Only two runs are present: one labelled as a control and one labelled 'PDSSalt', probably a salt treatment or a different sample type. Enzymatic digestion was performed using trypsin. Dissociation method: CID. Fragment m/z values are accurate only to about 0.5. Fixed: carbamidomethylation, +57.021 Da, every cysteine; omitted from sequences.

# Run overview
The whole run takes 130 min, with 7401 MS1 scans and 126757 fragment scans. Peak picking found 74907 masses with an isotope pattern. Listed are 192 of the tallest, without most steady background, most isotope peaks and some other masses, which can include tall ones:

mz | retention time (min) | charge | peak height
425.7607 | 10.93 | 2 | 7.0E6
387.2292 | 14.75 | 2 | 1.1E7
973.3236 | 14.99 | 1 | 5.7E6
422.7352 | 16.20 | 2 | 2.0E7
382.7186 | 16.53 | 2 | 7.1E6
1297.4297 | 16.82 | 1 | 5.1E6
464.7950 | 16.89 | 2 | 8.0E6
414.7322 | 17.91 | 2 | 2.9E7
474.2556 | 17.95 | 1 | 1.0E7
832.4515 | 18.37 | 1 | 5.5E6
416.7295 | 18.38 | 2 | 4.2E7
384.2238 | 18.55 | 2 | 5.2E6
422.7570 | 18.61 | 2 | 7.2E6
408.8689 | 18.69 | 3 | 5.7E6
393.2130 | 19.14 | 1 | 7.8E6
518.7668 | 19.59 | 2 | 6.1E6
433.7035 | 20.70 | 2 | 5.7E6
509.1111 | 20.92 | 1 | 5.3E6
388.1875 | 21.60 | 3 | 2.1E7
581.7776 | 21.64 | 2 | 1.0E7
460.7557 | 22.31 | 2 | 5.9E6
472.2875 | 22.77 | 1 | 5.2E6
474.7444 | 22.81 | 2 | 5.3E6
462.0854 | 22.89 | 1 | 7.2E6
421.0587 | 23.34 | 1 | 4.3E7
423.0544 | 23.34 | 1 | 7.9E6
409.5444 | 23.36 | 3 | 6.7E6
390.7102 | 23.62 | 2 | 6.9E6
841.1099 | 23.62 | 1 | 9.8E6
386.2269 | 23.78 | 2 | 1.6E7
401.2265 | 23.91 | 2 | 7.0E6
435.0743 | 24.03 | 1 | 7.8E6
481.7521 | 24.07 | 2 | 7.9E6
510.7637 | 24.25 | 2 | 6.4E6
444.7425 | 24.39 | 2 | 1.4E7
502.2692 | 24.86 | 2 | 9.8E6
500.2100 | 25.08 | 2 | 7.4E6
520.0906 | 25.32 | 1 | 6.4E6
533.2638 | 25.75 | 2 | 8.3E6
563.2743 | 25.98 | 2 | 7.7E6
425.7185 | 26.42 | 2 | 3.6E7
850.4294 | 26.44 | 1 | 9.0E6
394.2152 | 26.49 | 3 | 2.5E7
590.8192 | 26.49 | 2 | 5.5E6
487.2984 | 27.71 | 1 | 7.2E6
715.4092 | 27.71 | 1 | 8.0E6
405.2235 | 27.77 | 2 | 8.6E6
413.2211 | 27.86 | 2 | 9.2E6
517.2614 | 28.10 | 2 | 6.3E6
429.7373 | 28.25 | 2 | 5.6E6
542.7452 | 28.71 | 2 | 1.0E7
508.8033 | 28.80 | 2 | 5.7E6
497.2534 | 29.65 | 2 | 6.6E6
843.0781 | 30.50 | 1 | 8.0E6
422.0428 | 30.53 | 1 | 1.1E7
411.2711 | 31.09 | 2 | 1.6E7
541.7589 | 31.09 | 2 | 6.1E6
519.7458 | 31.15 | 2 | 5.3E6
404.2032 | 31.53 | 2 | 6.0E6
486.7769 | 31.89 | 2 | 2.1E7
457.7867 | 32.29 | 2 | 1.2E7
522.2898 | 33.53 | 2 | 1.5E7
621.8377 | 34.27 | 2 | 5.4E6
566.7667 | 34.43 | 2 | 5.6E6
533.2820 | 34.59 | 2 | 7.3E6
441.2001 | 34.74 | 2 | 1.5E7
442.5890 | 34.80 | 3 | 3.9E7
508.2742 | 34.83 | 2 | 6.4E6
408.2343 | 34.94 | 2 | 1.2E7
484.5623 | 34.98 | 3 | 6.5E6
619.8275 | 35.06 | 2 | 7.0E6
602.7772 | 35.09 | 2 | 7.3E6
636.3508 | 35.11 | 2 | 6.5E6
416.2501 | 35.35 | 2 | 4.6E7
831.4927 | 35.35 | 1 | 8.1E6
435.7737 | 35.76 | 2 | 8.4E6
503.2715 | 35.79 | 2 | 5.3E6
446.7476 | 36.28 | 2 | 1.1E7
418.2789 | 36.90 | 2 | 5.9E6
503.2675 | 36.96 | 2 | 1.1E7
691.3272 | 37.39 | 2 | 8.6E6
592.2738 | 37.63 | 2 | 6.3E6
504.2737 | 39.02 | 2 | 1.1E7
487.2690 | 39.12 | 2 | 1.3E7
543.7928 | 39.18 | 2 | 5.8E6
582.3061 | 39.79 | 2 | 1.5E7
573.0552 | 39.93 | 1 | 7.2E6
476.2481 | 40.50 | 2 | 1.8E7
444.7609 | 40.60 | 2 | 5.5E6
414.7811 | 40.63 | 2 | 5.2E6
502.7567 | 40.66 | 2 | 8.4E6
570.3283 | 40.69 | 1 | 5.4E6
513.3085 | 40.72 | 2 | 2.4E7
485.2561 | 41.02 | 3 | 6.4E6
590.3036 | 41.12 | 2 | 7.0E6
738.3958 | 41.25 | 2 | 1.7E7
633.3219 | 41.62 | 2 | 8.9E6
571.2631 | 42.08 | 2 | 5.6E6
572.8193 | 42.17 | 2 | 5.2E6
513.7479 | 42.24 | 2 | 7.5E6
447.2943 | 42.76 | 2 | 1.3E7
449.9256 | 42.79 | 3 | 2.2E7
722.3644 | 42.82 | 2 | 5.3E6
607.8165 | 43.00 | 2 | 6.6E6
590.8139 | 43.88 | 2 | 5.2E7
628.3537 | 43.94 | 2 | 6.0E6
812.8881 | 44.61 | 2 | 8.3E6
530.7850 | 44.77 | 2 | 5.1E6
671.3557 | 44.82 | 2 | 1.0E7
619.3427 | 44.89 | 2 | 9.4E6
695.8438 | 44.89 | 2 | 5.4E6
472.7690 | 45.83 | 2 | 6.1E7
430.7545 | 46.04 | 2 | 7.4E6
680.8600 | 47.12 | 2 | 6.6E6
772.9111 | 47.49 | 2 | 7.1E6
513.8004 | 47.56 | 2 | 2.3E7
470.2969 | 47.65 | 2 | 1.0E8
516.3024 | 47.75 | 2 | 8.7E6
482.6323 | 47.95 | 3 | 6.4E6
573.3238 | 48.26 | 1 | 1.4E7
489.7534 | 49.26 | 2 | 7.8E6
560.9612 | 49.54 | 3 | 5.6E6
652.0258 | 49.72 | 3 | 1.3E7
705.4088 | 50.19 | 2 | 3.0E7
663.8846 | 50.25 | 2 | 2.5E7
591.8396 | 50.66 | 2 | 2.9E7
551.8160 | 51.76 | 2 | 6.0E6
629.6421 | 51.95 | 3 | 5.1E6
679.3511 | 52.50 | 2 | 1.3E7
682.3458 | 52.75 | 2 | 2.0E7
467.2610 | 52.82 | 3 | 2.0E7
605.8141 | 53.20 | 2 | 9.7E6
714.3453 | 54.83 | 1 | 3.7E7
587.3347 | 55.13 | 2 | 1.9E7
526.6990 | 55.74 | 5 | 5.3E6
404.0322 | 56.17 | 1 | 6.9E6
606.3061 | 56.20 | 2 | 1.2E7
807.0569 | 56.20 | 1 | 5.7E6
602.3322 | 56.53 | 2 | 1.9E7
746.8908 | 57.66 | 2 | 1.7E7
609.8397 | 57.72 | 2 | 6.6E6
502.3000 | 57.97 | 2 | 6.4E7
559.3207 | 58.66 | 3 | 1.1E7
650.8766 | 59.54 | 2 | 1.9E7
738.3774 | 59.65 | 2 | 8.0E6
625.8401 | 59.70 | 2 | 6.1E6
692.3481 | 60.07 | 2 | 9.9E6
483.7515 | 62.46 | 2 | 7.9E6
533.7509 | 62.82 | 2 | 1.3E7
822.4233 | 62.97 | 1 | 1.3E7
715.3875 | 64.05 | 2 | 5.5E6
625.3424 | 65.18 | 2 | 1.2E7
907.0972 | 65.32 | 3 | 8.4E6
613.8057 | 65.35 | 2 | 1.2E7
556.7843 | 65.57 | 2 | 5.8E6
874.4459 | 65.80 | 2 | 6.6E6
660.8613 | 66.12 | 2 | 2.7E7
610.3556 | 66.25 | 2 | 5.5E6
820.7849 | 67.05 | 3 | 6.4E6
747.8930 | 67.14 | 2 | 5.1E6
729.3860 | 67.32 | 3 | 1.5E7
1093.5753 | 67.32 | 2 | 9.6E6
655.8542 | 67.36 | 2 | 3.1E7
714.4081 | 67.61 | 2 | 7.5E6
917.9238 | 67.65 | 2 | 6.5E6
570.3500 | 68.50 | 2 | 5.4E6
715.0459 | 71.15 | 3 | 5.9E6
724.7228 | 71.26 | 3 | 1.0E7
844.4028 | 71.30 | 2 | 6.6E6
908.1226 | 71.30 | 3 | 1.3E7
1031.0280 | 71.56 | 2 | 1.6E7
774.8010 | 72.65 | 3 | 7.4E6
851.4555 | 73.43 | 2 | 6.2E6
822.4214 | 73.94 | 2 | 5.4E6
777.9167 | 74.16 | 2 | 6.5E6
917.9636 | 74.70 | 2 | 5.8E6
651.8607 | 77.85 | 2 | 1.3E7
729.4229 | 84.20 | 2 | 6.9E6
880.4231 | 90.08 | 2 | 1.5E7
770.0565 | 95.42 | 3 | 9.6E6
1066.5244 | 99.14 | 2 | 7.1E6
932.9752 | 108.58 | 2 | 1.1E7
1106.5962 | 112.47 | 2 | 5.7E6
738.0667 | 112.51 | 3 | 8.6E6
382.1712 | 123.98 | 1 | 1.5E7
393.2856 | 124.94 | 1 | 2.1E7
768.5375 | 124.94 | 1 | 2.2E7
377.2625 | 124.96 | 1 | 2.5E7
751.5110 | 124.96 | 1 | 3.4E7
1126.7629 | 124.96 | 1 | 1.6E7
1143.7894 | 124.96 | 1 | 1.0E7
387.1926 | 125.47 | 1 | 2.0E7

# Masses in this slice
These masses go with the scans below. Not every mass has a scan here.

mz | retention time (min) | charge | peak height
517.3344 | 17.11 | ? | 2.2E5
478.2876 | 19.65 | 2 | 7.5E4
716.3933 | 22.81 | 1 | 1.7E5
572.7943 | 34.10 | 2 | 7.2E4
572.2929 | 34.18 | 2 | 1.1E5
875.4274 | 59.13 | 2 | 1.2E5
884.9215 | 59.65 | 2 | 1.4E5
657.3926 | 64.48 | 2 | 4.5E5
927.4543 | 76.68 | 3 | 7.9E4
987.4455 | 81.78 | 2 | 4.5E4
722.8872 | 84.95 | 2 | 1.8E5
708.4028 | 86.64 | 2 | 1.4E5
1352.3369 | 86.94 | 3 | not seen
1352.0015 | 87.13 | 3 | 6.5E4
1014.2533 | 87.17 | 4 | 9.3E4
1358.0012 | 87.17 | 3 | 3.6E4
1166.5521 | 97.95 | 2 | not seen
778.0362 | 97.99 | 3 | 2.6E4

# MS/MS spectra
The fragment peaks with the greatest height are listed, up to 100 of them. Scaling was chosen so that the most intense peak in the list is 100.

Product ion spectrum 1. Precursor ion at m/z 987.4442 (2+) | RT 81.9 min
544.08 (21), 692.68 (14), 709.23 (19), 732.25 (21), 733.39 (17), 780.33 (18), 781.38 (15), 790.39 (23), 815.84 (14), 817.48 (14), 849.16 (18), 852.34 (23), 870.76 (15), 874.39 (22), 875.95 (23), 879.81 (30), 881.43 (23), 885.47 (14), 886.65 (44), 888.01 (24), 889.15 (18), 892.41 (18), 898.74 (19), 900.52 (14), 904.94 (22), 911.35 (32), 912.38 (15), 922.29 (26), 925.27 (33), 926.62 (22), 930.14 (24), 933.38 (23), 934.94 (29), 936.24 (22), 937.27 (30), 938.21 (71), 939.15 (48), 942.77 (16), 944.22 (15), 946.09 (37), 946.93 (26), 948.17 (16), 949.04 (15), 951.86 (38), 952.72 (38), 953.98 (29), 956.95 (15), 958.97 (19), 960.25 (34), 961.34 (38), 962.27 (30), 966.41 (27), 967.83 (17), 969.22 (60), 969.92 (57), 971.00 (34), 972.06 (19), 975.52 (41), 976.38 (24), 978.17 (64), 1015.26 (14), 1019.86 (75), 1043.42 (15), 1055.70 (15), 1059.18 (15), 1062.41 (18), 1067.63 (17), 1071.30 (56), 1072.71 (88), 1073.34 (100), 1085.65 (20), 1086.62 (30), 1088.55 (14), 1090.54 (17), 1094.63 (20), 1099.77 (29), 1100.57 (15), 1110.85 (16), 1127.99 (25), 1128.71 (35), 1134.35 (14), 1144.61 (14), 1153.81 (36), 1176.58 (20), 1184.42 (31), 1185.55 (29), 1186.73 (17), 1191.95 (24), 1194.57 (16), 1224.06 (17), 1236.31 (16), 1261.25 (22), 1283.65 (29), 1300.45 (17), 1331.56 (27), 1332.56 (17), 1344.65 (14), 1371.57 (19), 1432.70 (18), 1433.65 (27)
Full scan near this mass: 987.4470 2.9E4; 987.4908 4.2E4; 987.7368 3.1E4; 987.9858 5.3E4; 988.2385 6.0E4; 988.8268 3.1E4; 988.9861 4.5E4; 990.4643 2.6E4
Sequence: SPADGLTFLCMANDTFGR via the M+1 peak (40%) or SPADGLTFLCMAN[+0.9840]DTFGR (5%)
Fragment matches (best match):
709.23 → y(6)
780.33 → y(7)
911.35 → y(8)
1071.30 → y(9)
1184.42 → y(10)
1331.56 → y(11)
1432.70 → y(12)
1062.41 → b(10)
978.17 → parent-H2O^2
912.38 → y(8) 13C
1185.55 → y(10) 13C
1332.56 → y(11) 13C

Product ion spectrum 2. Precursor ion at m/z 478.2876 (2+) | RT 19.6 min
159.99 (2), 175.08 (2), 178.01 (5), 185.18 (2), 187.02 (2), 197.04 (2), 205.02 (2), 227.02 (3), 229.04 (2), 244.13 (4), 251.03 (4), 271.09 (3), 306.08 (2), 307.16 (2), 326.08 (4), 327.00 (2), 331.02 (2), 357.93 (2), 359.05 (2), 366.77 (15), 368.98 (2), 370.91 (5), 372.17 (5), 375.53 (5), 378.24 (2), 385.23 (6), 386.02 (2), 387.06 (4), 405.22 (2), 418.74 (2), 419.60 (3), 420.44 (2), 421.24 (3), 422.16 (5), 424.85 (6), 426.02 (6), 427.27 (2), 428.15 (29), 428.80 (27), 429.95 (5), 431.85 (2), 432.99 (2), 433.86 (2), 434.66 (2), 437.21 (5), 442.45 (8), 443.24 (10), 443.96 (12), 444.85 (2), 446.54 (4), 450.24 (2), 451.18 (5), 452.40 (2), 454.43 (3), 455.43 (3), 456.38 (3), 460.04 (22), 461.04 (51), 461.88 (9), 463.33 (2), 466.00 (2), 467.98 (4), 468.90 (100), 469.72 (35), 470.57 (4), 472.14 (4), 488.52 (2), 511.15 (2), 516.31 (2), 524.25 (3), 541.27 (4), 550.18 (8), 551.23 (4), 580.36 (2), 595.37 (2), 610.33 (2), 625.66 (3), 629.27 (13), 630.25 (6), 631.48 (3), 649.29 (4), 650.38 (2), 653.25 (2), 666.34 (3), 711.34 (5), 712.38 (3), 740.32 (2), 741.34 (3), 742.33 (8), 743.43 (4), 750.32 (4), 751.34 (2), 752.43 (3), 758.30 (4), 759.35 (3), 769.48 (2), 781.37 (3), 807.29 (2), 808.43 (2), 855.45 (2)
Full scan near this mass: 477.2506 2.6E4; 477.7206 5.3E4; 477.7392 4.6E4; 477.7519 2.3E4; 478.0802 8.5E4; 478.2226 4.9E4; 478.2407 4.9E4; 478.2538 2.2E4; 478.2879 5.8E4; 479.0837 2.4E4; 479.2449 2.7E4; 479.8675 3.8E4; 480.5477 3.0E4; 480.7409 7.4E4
Sequence: no reliable match

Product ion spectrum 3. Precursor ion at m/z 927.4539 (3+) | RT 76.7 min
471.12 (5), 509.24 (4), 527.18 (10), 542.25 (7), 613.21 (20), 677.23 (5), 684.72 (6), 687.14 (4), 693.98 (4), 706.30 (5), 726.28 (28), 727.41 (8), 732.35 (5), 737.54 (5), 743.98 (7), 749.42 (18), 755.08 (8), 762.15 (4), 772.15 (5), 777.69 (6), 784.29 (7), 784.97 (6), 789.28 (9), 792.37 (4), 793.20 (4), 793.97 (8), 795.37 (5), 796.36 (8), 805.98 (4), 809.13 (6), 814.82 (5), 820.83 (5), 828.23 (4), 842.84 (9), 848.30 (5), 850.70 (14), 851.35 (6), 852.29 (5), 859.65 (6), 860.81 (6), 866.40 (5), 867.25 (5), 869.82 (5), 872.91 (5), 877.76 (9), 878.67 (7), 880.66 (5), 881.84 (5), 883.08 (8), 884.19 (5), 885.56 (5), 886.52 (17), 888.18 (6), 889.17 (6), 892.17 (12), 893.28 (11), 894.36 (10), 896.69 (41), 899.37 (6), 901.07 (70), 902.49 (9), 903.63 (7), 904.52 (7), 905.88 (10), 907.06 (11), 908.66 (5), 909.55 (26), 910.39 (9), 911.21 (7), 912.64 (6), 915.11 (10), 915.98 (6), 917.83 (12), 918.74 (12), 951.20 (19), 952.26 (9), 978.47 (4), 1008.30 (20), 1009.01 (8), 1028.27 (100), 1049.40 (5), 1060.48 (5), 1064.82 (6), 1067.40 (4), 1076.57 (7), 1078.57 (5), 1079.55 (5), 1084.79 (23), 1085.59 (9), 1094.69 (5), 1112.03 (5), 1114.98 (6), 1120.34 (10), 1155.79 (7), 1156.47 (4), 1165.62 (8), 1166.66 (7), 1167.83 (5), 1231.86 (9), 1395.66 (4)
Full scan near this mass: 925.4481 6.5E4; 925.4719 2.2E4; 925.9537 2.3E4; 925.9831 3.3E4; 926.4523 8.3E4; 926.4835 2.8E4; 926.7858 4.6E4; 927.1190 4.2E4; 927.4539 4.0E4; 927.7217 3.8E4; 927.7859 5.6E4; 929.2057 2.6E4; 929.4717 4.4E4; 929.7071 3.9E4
Sequence: [+42.0106]-AEVEAALPVAATETPEVAAEGDAGAAEAK (90%)
Fragment matches:
732.35 → y(8)
789.28 → y(9)
1060.48 → y(12)
743.98 → y(16)^2
1028.27 → y(22)^2
1084.79 → y(23)^2
1120.34 → y(24)^2
542.25 → b(5)
613.21 → b(6)
726.28 → b(7)
1165.62 → b(12)
1395.66 → b(14)
896.69 → b(18)^2
727.41 → b(7) 13C
1166.66 → b(12) 13C

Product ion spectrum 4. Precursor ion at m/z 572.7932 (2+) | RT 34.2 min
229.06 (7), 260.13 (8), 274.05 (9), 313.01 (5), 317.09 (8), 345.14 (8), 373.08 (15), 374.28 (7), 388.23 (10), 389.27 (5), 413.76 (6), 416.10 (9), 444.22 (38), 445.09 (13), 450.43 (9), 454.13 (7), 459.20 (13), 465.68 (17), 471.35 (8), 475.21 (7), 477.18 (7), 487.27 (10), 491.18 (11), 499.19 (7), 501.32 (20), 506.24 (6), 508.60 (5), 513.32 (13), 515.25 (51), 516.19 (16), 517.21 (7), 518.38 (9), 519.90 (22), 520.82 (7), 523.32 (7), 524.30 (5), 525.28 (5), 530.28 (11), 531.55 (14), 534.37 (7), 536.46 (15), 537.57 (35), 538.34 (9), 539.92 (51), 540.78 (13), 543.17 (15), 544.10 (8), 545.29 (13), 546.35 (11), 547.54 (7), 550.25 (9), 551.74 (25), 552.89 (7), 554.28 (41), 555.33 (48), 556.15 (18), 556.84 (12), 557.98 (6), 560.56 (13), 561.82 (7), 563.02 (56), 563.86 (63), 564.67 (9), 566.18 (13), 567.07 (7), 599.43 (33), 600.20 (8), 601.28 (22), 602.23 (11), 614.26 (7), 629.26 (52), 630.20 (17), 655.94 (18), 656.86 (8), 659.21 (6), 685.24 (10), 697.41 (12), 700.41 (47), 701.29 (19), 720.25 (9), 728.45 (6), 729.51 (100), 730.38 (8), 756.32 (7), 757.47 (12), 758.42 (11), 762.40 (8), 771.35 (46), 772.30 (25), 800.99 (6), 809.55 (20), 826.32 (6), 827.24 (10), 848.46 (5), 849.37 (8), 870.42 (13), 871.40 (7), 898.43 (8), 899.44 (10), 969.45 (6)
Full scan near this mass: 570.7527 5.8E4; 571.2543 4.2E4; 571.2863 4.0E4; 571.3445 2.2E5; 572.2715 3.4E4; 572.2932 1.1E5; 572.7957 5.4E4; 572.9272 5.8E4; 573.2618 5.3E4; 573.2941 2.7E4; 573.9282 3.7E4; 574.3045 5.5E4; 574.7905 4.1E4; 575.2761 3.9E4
Sequence: DEAAGVAAAAAAR via the M+1 peak (99%)
Fragment matches:
317.09 → y(3)
388.23 → y(4)
459.20 → y(5)
530.28 → y(6)
601.28 → y(7)
700.41 → y(8)
757.47 → y(9)
899.44 → y(11)
450.43 → y(11)^2
444.22 → b(5)
543.17 → b(6)
614.26 → b(7)
685.24 → b(8)
756.32 → b(9)
827.24 → b(10)
898.43 → b(11)
969.45 → b(12)
229.06 → y(2)-NH3
513.32 → y(6)-NH3
525.28 → b(6)-H2O
416.10 → a(5)
563.02 → parent-H2O^2
445.09 → b(5) 13C
602.23 → y(7) 13C
701.29 → y(8) 13C

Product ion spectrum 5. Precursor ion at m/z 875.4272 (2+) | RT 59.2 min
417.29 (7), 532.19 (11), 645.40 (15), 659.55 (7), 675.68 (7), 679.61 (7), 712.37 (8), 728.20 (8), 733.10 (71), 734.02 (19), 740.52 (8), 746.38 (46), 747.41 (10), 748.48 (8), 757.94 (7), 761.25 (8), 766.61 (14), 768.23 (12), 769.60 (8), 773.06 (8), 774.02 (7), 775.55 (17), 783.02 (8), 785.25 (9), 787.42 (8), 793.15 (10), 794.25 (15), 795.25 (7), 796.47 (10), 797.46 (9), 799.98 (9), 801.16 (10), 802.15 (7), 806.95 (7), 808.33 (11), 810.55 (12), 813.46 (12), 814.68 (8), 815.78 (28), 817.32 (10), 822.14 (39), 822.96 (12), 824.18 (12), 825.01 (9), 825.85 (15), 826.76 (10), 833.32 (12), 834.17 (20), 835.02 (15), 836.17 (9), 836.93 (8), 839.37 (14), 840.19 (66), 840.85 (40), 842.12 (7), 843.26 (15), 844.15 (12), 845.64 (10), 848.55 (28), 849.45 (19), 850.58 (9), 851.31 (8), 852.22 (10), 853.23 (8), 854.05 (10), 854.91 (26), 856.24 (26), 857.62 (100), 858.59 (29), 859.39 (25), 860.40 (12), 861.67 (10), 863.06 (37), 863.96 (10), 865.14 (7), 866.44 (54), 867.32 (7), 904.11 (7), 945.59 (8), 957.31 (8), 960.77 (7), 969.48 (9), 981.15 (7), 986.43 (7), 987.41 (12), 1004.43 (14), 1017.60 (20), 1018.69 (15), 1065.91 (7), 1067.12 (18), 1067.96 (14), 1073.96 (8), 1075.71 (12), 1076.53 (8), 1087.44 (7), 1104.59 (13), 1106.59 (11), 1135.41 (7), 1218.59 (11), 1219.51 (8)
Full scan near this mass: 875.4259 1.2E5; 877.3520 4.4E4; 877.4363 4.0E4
Sequence: SLDTDNSGTITLDELR (99%)
Fragment matches:
645.40 → y(5)
746.38 → y(6)
1017.60 → y(9)
1104.59 → y(10)
775.55 → y(14)^2
733.10 → b(7)
1004.43 → b(10)
986.43 → b(10)-H2O
987.41 → b(10)-NH3
532.19 → b(5) or y(4)
1218.59 → y(11) or b(12)
866.44 → parent-H2O^2
734.02 → b(7) 13C
747.41 → y(6) 13C
1018.69 → y(9) 13C

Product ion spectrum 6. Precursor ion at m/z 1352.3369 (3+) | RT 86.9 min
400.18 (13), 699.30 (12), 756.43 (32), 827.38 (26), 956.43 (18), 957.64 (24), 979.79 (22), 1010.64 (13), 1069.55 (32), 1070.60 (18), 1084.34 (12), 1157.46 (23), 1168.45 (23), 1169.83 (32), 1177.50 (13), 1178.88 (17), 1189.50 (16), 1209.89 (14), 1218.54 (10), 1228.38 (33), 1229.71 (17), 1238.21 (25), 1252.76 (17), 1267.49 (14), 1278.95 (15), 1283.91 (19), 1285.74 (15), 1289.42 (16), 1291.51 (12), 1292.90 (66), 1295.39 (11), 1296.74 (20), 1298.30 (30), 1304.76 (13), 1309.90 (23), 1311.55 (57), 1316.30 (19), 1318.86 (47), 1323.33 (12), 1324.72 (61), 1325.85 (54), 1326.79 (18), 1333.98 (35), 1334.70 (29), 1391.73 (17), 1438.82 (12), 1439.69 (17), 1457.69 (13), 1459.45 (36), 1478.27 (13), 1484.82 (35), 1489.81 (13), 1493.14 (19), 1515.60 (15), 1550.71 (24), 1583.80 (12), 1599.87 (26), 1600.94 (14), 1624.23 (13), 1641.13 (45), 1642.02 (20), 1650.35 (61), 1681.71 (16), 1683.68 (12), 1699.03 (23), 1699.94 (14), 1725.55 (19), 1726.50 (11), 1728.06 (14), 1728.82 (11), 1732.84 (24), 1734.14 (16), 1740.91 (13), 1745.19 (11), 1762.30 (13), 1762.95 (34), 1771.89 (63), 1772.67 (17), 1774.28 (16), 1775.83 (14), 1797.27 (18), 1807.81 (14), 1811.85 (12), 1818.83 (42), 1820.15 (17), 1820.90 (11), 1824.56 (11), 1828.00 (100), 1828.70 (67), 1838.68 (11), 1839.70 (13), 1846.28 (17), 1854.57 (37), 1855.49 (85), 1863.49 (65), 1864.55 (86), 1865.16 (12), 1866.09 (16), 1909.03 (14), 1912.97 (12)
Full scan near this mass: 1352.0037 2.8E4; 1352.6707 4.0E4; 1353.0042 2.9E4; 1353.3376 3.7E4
Sequence: SCTIEPECIIGQHSILMEGSLVETNSVLEAGSVLAPGR via the M+1 peak (85%)
Fragment matches:
400.18 → y(4)
699.30 → y(7)
756.43 → y(8)
827.38 → y(9)
956.43 → y(10)
1069.55 → y(11)
1599.87 → y(16)
1699.03 → y(17)
1811.85 → y(18)
1333.98 → y(26)^2
1732.84 → y(33)^2
1797.27 → y(34)^2
1323.33 → y(37)^3
1838.68 → b(16)
1178.88 → b(21)^2
1228.38 → b(22)^2
1292.90 → b(23)^2
1493.14 → b(27)^2
1828.00 → b(34)^2
1863.49 → b(35)^2
1820.90 → b(16)-H2O
1169.83 → b(21)-H2O^2
1854.57 → b(35)-H2O^2
1070.60 → y(11) 13C
1600.94 → y(16) 13C
1699.94 → y(17) 13C
1839.70 → b(16) 13C

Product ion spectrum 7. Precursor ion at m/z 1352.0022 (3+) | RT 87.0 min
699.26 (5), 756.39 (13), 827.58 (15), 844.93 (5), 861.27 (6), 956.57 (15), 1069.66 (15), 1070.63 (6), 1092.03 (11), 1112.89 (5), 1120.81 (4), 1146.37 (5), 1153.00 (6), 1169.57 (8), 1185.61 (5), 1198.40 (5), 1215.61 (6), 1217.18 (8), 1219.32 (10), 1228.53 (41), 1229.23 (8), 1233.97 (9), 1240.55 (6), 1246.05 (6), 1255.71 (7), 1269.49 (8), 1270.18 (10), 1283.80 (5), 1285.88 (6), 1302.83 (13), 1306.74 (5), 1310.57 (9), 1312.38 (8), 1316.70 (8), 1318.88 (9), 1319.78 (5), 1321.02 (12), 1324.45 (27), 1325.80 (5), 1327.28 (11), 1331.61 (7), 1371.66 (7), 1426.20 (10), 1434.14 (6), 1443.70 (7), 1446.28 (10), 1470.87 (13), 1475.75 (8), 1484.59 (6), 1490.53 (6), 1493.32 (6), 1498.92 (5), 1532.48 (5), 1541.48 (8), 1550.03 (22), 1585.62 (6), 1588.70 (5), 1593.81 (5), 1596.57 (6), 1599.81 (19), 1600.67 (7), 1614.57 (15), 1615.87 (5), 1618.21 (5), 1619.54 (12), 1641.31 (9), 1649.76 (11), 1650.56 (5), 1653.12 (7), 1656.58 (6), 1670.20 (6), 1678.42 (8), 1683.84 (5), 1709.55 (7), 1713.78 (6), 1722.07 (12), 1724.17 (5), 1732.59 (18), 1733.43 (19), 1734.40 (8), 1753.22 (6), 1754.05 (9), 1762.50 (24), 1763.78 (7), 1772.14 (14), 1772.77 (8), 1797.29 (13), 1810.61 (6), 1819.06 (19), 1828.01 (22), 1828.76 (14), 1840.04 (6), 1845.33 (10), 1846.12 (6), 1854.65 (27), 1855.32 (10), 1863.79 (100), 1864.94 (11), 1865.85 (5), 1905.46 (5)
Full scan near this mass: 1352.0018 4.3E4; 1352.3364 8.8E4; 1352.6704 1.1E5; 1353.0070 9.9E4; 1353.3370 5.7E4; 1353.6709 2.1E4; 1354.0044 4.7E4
Sequence: SCTIEPECIIGQHSILMEGSLVETNSVLEAGSVLAPGR (90%)
Fragment matches:
756.39 → y(8)
827.58 → y(9)
956.57 → y(10)
1069.66 → y(11)
1255.71 → y(13)
1470.87 → y(15)
1599.81 → y(16)
1426.20 → y(28)^2
1619.54 → y(31)^2
1683.84 → y(32)^2
1732.59 → y(33)^2
1797.29 → y(34)^2
1228.53 → b(22)^2
1443.70 → b(26)^2
1493.32 → b(27)^2
1550.03 → b(28)^2
1614.57 → b(29)^2
1649.76 → b(30)^2
1678.42 → b(31)^2
1722.07 → b(32)^2
1828.01 → b(34)^2
1863.79 → b(35)^2
1185.61 → b(10)-H2O
1371.66 → b(12)-NH3
1219.32 → b(22)-H2O^2
1762.50 → b(33)-H2O^2
1819.06 → b(34)-H2O^2
1854.65 → b(35)-H2O^2
1070.63 → y(11) 13C
1600.67 → y(16) 13C

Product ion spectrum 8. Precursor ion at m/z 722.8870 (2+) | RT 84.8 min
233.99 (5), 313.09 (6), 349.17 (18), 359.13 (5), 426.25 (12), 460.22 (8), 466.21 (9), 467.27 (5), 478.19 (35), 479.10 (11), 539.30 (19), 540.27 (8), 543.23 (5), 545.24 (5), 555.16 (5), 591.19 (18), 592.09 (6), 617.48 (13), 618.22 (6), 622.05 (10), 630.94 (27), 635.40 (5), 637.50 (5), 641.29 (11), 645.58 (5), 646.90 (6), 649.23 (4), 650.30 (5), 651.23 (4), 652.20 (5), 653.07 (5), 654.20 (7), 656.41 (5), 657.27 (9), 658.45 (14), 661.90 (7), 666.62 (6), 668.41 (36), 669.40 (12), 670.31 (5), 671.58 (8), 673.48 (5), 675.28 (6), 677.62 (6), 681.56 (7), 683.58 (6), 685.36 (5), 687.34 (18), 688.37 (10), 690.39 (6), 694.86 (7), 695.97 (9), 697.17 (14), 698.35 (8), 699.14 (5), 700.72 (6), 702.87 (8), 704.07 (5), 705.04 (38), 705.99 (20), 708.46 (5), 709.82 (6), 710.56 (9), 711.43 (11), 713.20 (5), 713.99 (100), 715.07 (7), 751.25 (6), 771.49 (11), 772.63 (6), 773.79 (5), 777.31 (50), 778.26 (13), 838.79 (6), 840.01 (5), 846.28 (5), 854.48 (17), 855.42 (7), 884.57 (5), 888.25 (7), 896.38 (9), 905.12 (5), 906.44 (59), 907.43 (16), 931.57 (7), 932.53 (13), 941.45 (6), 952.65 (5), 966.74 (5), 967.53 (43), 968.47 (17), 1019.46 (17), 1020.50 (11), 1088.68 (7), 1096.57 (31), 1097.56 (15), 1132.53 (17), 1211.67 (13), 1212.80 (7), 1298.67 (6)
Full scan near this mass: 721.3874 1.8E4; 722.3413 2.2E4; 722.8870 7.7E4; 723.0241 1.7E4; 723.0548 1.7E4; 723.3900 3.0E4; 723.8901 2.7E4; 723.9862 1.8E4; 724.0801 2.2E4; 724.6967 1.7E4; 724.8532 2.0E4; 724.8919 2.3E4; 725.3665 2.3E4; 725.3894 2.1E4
Sequence: ALQLLEWLEDSK (99%)
Fragment matches:
233.99 → y(2)
349.17 → y(3)
478.19 → y(4)
591.19 → y(5)
777.31 → y(6)
906.44 → y(7)
1019.46 → y(8)
1132.53 → y(9)
630.94 → y(10)^2
687.34 → y(11)^2
313.09 → b(3)
426.25 → b(4)
539.30 → b(5)
668.41 → b(6)
854.48 → b(7)
967.53 → b(8)
1096.57 → b(9)
1211.67 → b(10)
1298.67 → b(11)
460.22 → y(4)-H2O
650.30 → b(6)-H2O
713.99 → parent-H2O^2
479.10 → y(4) 13C
540.27 → b(5) 13C
592.09 → y(5) 13C
669.40 → b(6) 13C
778.26 → y(6) 13C
855.42 → b(7) 13C
907.43 → y(7) 13C
968.47 → b(8) 13C
1020.50 → y(8) 13C
1097.56 → b(9) 13C
1212.80 → b(10) 13C

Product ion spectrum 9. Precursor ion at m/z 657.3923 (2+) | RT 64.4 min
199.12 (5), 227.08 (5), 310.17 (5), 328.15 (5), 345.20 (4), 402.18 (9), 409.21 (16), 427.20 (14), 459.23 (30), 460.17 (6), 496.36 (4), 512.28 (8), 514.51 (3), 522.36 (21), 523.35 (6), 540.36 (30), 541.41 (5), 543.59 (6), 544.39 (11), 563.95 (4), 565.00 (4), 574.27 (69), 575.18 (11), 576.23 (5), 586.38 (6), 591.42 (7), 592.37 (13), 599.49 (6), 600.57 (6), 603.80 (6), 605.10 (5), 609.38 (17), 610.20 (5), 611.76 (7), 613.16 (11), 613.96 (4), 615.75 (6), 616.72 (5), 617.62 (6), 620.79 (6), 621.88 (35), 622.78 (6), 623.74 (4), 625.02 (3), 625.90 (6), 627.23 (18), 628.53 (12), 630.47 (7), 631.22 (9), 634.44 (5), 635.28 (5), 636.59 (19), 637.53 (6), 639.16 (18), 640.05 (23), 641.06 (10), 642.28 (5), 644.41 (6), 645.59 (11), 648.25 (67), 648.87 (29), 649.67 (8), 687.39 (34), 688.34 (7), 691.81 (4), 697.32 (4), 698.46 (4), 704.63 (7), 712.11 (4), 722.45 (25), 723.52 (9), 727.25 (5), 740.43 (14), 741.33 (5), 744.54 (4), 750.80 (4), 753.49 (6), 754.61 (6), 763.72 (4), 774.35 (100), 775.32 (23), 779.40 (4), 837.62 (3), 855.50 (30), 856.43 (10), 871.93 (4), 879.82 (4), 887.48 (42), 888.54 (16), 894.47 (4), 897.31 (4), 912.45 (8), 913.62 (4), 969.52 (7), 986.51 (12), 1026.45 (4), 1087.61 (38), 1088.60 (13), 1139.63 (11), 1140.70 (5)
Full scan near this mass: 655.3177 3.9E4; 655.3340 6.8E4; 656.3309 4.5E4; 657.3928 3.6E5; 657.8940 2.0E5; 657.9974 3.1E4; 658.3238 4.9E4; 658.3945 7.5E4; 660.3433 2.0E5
Sequence: LITVLSIDGGGIR (99%)
Fragment matches:
345.20 → y(3)
402.18 → y(4)
459.23 → y(5)
574.27 → y(6)
687.39 → y(7)
774.35 → y(8)
887.48 → y(9)
986.51 → y(10)
1087.61 → y(11)
544.39 → y(11)^2
227.08 → b(2)
427.20 → b(4)
540.36 → b(5)
740.43 → b(7)
855.50 → b(8)
912.45 → b(9)
1139.63 → b(12)
310.17 → b(3)-H2O
409.21 → b(4)-H2O
522.36 → b(5)-H2O
609.38 → b(6)-H2O
722.45 → b(7)-H2O
894.47 → b(9)-H2O
199.12 → a(2)
512.28 → a(5)
648.25 → parent-H2O^2
460.17 → y(5) 13C
541.41 → b(5) 13C
575.18 → y(6) 13C
610.20 → b(6)-H2O 13C
688.34 → y(7) 13C
723.52 → b(7)-H2O 13C
741.33 → b(7) 13C
775.32 → y(8) 13C
856.43 → b(8) 13C
888.54 → y(9) 13C
913.62 → b(9) 13C
1088.60 → y(11) 13C
1140.70 → b(12) 13C

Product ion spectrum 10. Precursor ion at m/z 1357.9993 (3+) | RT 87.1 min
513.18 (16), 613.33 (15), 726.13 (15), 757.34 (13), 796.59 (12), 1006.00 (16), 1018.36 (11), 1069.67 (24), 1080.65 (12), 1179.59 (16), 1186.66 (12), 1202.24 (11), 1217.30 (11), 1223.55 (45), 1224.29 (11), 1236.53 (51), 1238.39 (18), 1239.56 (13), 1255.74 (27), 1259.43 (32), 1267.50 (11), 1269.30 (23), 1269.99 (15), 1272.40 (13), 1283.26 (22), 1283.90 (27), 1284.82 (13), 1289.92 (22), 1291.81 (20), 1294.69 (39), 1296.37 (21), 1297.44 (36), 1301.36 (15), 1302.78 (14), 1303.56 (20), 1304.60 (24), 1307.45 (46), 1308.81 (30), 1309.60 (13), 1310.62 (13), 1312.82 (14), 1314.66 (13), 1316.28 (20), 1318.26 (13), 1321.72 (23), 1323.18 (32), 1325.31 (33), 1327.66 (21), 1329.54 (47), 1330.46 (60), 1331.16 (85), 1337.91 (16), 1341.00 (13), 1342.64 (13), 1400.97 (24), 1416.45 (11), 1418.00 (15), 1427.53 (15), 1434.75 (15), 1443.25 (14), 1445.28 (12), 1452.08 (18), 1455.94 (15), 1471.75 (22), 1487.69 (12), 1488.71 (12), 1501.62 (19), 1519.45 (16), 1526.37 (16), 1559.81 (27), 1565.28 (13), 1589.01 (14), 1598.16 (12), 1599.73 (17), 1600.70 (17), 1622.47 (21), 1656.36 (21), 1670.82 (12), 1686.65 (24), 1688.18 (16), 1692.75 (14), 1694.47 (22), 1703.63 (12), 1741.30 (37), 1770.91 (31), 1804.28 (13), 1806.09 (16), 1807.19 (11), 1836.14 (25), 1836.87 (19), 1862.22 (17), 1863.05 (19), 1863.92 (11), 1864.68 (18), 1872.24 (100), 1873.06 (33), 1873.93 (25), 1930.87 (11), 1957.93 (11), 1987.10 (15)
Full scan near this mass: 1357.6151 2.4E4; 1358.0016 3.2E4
Sequence: not identified

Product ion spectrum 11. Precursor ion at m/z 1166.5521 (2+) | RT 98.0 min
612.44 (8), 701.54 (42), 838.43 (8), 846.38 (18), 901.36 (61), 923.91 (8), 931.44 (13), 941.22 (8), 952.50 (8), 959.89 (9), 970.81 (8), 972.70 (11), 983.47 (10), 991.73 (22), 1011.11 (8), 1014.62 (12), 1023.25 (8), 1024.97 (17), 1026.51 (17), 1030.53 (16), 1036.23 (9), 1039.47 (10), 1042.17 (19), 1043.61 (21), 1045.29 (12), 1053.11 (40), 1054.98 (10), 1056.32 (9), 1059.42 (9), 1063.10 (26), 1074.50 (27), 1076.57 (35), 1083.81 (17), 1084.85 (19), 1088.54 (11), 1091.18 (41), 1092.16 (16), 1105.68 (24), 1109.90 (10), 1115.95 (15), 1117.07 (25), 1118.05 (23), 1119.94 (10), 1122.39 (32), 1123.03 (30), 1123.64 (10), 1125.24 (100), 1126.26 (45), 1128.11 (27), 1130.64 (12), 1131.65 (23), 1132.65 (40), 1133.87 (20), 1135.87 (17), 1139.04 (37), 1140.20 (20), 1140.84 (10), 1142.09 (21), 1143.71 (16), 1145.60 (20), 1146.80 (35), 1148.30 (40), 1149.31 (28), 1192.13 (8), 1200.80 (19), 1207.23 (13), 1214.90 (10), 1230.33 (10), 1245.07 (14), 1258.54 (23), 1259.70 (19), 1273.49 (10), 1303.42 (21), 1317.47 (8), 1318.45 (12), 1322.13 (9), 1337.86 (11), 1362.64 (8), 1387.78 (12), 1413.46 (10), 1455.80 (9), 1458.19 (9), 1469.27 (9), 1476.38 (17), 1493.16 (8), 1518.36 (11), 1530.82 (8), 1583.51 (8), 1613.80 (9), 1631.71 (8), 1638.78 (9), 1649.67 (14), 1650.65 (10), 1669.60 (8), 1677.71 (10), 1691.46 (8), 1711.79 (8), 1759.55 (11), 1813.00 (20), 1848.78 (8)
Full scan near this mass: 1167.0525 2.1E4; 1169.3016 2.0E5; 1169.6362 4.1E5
Sequence: TFAEAYDFEDLESIVQEVAR (99%)
Fragment matches:
701.54 → y(6)
901.36 → y(8)
1030.53 → y(9)
1143.71 → y(10)
1258.54 → y(11)
1387.78 → y(12)
1649.67 → y(14)
1813.00 → y(15)
1074.50 → b(9)
1631.71 → b(14)
1056.32 → b(9)-H2O
1259.70 → y(11) 13C
1650.65 → y(14) 13C

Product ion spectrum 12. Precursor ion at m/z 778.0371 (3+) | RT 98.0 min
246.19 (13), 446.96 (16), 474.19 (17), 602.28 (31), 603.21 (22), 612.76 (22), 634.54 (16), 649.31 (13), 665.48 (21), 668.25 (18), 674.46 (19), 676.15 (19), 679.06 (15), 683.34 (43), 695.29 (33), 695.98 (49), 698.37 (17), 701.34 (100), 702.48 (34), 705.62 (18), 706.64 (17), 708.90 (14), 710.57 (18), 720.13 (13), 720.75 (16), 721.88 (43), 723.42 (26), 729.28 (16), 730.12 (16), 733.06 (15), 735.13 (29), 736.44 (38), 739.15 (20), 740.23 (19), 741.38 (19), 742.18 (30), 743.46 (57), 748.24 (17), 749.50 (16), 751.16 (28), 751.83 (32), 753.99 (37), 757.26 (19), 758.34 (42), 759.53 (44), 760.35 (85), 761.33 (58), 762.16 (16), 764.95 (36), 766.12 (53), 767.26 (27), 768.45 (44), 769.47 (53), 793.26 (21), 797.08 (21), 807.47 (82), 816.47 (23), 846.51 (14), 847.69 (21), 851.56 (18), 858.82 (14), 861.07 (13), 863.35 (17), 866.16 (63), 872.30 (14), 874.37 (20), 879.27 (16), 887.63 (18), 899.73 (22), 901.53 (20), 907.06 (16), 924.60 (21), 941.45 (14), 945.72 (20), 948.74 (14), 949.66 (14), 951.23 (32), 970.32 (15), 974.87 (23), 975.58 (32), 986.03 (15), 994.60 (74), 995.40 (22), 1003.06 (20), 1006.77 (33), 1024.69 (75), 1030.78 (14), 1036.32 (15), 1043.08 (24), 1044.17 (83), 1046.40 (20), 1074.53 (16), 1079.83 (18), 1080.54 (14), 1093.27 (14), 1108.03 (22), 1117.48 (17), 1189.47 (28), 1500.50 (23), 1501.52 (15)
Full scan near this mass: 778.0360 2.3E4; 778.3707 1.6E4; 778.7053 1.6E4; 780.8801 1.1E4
The same neutral mass as scan 11, at another charge and at about the same time. Shared peaks include that scan's b(9), y(6) and y(8).
Sequence: TFAEAYDFEDLESIVQEVAR (90%)
Fragment matches:
246.19 → y(2)
474.19 → y(4)
602.28 → y(5)
701.34 → y(6)
901.53 → y(8)
907.06 → y(15)^2
1006.77 → y(17)^2
683.34 → b(6)
1074.53 → b(9)
1189.47 → b(10)
866.16 → b(15)^2
994.60 → b(17)^2
1044.17 → b(18)^2
1079.83 → b(19)^2
807.47 → b(14)-H2O^2
816.47 → b(14)^2 or y(14)-H2O^2
702.48 → y(6) 13C

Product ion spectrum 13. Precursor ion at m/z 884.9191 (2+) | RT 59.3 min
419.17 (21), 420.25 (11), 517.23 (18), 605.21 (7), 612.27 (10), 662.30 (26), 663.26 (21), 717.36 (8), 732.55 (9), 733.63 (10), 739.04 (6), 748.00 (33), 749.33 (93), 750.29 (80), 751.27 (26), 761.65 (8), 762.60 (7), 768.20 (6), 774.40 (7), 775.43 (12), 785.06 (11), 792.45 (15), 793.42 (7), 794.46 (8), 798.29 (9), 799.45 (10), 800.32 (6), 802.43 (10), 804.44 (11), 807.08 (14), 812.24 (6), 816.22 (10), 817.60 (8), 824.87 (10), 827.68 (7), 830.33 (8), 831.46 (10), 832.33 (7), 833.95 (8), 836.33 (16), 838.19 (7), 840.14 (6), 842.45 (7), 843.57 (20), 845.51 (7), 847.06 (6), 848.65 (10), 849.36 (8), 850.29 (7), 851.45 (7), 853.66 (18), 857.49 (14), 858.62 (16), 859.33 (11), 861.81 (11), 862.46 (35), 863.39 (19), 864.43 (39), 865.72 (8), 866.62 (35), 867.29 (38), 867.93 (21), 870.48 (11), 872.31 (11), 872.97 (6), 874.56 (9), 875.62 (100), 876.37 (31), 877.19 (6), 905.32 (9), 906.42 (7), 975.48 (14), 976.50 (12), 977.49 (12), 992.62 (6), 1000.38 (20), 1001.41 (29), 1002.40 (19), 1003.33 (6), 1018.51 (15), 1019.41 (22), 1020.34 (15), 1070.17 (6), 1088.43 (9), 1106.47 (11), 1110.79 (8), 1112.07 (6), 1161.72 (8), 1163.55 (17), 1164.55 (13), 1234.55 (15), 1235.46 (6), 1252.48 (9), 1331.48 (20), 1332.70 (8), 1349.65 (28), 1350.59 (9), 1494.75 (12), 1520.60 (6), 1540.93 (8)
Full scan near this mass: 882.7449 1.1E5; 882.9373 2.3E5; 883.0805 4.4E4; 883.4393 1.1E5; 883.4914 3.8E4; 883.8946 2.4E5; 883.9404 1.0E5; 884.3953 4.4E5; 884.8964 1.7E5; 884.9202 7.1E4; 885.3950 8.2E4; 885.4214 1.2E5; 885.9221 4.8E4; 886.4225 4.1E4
Sequence: CNPYAGELFTVGTSPR (99%)
Fragment matches:
717.36 → y(7)
864.43 → y(8)
977.49 → y(9)
1106.47 → y(10)
1163.55 → y(11)
1494.75 → y(14)
748.00 → y(14)^2
792.45 → b(7)
905.32 → b(8)
1252.48 → b(11)
774.40 → b(7)-H2O
517.23 → y(5) or b(4)-H2O
1234.55 → y(12) or b(11)-H2O
875.62 → parent-H2O^2
793.42 → b(7) 13C
906.42 → b(8) 13C
1164.55 → y(11) 13C

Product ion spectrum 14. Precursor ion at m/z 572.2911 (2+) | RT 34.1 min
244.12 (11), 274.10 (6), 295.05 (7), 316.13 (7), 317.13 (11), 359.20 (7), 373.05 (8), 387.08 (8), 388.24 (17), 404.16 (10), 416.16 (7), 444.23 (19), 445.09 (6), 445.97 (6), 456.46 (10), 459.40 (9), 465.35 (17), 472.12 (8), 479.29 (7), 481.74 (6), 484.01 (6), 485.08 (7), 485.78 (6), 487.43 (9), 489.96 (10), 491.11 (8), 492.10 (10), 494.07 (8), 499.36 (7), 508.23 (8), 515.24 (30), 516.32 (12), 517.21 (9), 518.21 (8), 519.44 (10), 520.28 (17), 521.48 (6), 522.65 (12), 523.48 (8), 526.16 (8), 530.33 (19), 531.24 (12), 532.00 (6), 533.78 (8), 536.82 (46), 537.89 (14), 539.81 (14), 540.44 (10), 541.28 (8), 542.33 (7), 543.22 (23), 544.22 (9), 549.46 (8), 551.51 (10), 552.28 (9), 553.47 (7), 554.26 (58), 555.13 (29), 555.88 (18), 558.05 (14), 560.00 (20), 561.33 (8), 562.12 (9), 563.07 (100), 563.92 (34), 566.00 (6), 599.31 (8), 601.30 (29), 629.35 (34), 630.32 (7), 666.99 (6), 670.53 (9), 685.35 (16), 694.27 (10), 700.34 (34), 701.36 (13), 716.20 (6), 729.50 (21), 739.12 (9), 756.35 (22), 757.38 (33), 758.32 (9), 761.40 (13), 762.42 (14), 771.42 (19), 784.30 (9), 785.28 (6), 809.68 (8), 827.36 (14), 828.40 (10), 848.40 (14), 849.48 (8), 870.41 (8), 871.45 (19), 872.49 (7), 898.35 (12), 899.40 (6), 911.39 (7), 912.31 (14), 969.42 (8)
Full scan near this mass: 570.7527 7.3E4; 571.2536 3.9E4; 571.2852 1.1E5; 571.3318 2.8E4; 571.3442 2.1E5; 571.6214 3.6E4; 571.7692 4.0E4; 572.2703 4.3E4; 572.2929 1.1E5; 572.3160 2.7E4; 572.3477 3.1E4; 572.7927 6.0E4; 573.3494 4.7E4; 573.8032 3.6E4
Sequence: DEAAGVAAAAAAR (99%)
Fragment matches:
317.13 → y(3)
388.24 → y(4)
459.40 → y(5)
530.33 → y(6)
601.30 → y(7)
700.34 → y(8)
757.38 → y(9)
316.13 → b(3)
387.08 → b(4)
444.23 → b(5)
543.22 → b(6)
685.35 → b(8)
756.35 → b(9)
827.36 → b(10)
898.35 → b(11)
969.42 → b(12)
359.20 → a(4)
416.16 → a(5)
870.41 → a(11)
563.07 → parent-H2O^2
445.09 → b(5) 13C
544.22 → b(6) 13C
701.36 → y(8) 13C
758.32 → y(9) 13C

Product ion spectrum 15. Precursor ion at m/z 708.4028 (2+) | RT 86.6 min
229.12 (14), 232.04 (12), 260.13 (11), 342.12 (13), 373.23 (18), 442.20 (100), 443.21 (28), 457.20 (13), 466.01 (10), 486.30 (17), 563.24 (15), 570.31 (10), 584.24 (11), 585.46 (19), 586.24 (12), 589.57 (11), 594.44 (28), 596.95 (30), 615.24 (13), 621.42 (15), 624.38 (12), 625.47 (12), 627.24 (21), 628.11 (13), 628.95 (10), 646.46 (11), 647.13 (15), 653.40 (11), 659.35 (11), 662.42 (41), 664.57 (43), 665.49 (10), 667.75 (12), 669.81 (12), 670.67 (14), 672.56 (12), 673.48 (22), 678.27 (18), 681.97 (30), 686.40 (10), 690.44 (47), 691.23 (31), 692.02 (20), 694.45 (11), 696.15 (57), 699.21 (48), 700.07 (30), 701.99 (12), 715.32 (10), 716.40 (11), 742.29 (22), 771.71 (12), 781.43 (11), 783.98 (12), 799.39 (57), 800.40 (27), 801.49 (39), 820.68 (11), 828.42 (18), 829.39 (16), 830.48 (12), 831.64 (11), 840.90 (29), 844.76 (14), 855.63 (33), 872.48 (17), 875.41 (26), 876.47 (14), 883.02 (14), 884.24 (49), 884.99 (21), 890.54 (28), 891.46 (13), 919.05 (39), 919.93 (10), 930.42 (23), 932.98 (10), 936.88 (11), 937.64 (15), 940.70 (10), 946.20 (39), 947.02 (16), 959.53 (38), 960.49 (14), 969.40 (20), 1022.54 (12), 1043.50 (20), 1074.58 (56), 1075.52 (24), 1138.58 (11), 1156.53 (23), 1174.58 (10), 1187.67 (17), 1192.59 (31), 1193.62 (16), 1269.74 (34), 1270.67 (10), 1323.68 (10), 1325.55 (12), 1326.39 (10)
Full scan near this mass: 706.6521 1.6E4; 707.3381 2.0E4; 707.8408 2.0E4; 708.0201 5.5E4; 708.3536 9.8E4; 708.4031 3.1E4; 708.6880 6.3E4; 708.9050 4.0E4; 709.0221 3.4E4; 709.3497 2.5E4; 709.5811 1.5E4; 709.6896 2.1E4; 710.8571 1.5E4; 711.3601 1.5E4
Sequence: DLLDSADSILLIK (99%)
Fragment matches:
260.13 → y(2)
373.23 → y(3)
486.30 → y(4)
686.40 → y(6)
801.49 → y(7)
872.48 → y(8)
959.53 → y(9)
1074.58 → y(10)
1187.67 → y(11)
594.44 → y(11)^2
229.12 → b(2)
342.12 → b(3)
457.20 → b(4)
615.24 → b(6)
930.42 → b(9)
1043.50 → b(10)
1156.53 → b(11)
1269.74 → b(12)
799.39 → b(8)-H2O
1138.58 → b(11)-H2O
699.21 → parent-H2O^2
800.40 → b(8)-H2O 13C
960.49 → y(9) 13C
1075.52 → y(10) 13C
1270.67 → b(12) 13C

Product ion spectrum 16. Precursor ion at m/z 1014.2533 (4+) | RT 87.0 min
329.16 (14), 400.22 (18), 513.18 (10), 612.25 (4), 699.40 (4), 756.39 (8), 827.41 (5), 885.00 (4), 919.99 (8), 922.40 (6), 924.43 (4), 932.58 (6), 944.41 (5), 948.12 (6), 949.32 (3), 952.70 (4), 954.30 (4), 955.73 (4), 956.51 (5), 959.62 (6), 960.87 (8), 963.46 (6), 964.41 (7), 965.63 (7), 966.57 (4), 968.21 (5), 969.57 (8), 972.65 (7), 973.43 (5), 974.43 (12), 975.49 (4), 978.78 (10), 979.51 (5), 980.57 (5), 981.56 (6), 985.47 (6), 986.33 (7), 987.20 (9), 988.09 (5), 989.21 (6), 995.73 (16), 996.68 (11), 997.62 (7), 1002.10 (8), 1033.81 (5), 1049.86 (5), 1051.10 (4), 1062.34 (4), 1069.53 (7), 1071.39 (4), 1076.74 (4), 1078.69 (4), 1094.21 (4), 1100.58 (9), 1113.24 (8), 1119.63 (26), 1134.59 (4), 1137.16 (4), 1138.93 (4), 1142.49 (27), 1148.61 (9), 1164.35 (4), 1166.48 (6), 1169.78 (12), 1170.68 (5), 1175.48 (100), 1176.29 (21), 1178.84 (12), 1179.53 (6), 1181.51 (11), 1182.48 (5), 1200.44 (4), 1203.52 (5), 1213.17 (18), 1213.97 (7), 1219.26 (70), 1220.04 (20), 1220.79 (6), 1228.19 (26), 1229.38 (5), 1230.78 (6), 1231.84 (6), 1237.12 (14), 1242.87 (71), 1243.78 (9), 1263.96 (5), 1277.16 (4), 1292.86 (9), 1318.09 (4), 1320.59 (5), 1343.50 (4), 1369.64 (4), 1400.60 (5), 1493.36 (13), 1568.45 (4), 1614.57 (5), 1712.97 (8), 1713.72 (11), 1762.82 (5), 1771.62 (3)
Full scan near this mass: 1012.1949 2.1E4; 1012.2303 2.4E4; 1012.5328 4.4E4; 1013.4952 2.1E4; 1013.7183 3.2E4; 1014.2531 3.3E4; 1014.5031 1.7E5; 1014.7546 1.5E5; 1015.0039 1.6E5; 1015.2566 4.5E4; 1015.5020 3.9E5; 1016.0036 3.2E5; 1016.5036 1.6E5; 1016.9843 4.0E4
Same neutral mass as scan 7, at another charge and at about the same time. Recurring here: scan 7's b(22)^2, b(27)^2, y(8), y(9), y(10) and y(11).
Sequence: SCTIEPECIIGQHSILMEGSLVETNSVLEAGSVLAPGR (99%)
Fragment matches:
329.16 → y(3)
400.22 → y(4)
513.18 → y(5)
612.25 → y(6)
699.40 → y(7)
756.39 → y(8)
827.41 → y(9)
956.51 → y(10)
1069.53 → y(11)
1369.64 → y(14)
978.78 → y(20)^2
1203.52 → b(10)
919.99 → b(16)^2
1078.69 → b(19)^2
1178.84 → b(21)^2
1228.19 → b(22)^2
1292.86 → b(23)^2
1493.36 → b(27)^2
969.57 → y(20)-H2O^2
1169.78 → b(21)-H2O^2
1219.26 → b(22)-H2O^2
1712.97 → b(32)-H2O^2
1175.48 → a(10)

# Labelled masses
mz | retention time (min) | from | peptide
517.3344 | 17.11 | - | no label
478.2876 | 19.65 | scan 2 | no label
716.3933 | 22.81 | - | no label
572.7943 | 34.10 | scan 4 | DEAAGVAAAAAAR via the M+1 peak
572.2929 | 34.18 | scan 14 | DEAAGVAAAAAAR
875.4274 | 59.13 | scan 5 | SLDTDNSGTITLDELR
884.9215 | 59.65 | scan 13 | CNPYAGELFTVGTSPR
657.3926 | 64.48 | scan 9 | LITVLSIDGGGIR
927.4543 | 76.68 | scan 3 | [+42.0106]-AEVEAALPVAATETPEVAAEGDAGAAEAK
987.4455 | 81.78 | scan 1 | SPADGLTFLCMANDTFGR via the M+1 peak (only a guess)
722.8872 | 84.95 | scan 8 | ALQLLEWLEDSK
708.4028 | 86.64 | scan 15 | DLLDSADSILLIK
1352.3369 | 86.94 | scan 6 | SCTIEPECIIGQHSILMEGSLVETNSVLEAGSVLAPGR via the M+1 peak
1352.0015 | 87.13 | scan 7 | SCTIEPECIIGQHSILMEGSLVETNSVLEAGSVLAPGR
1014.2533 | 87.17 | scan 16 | SCTIEPECIIGQHSILMEGSLVETNSVLEAGSVLAPGR
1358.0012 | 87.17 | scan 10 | no label
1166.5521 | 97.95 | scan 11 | TFAEAYDFEDLESIVQEVAR
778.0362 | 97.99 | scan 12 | TFAEAYDFEDLESIVQEVAR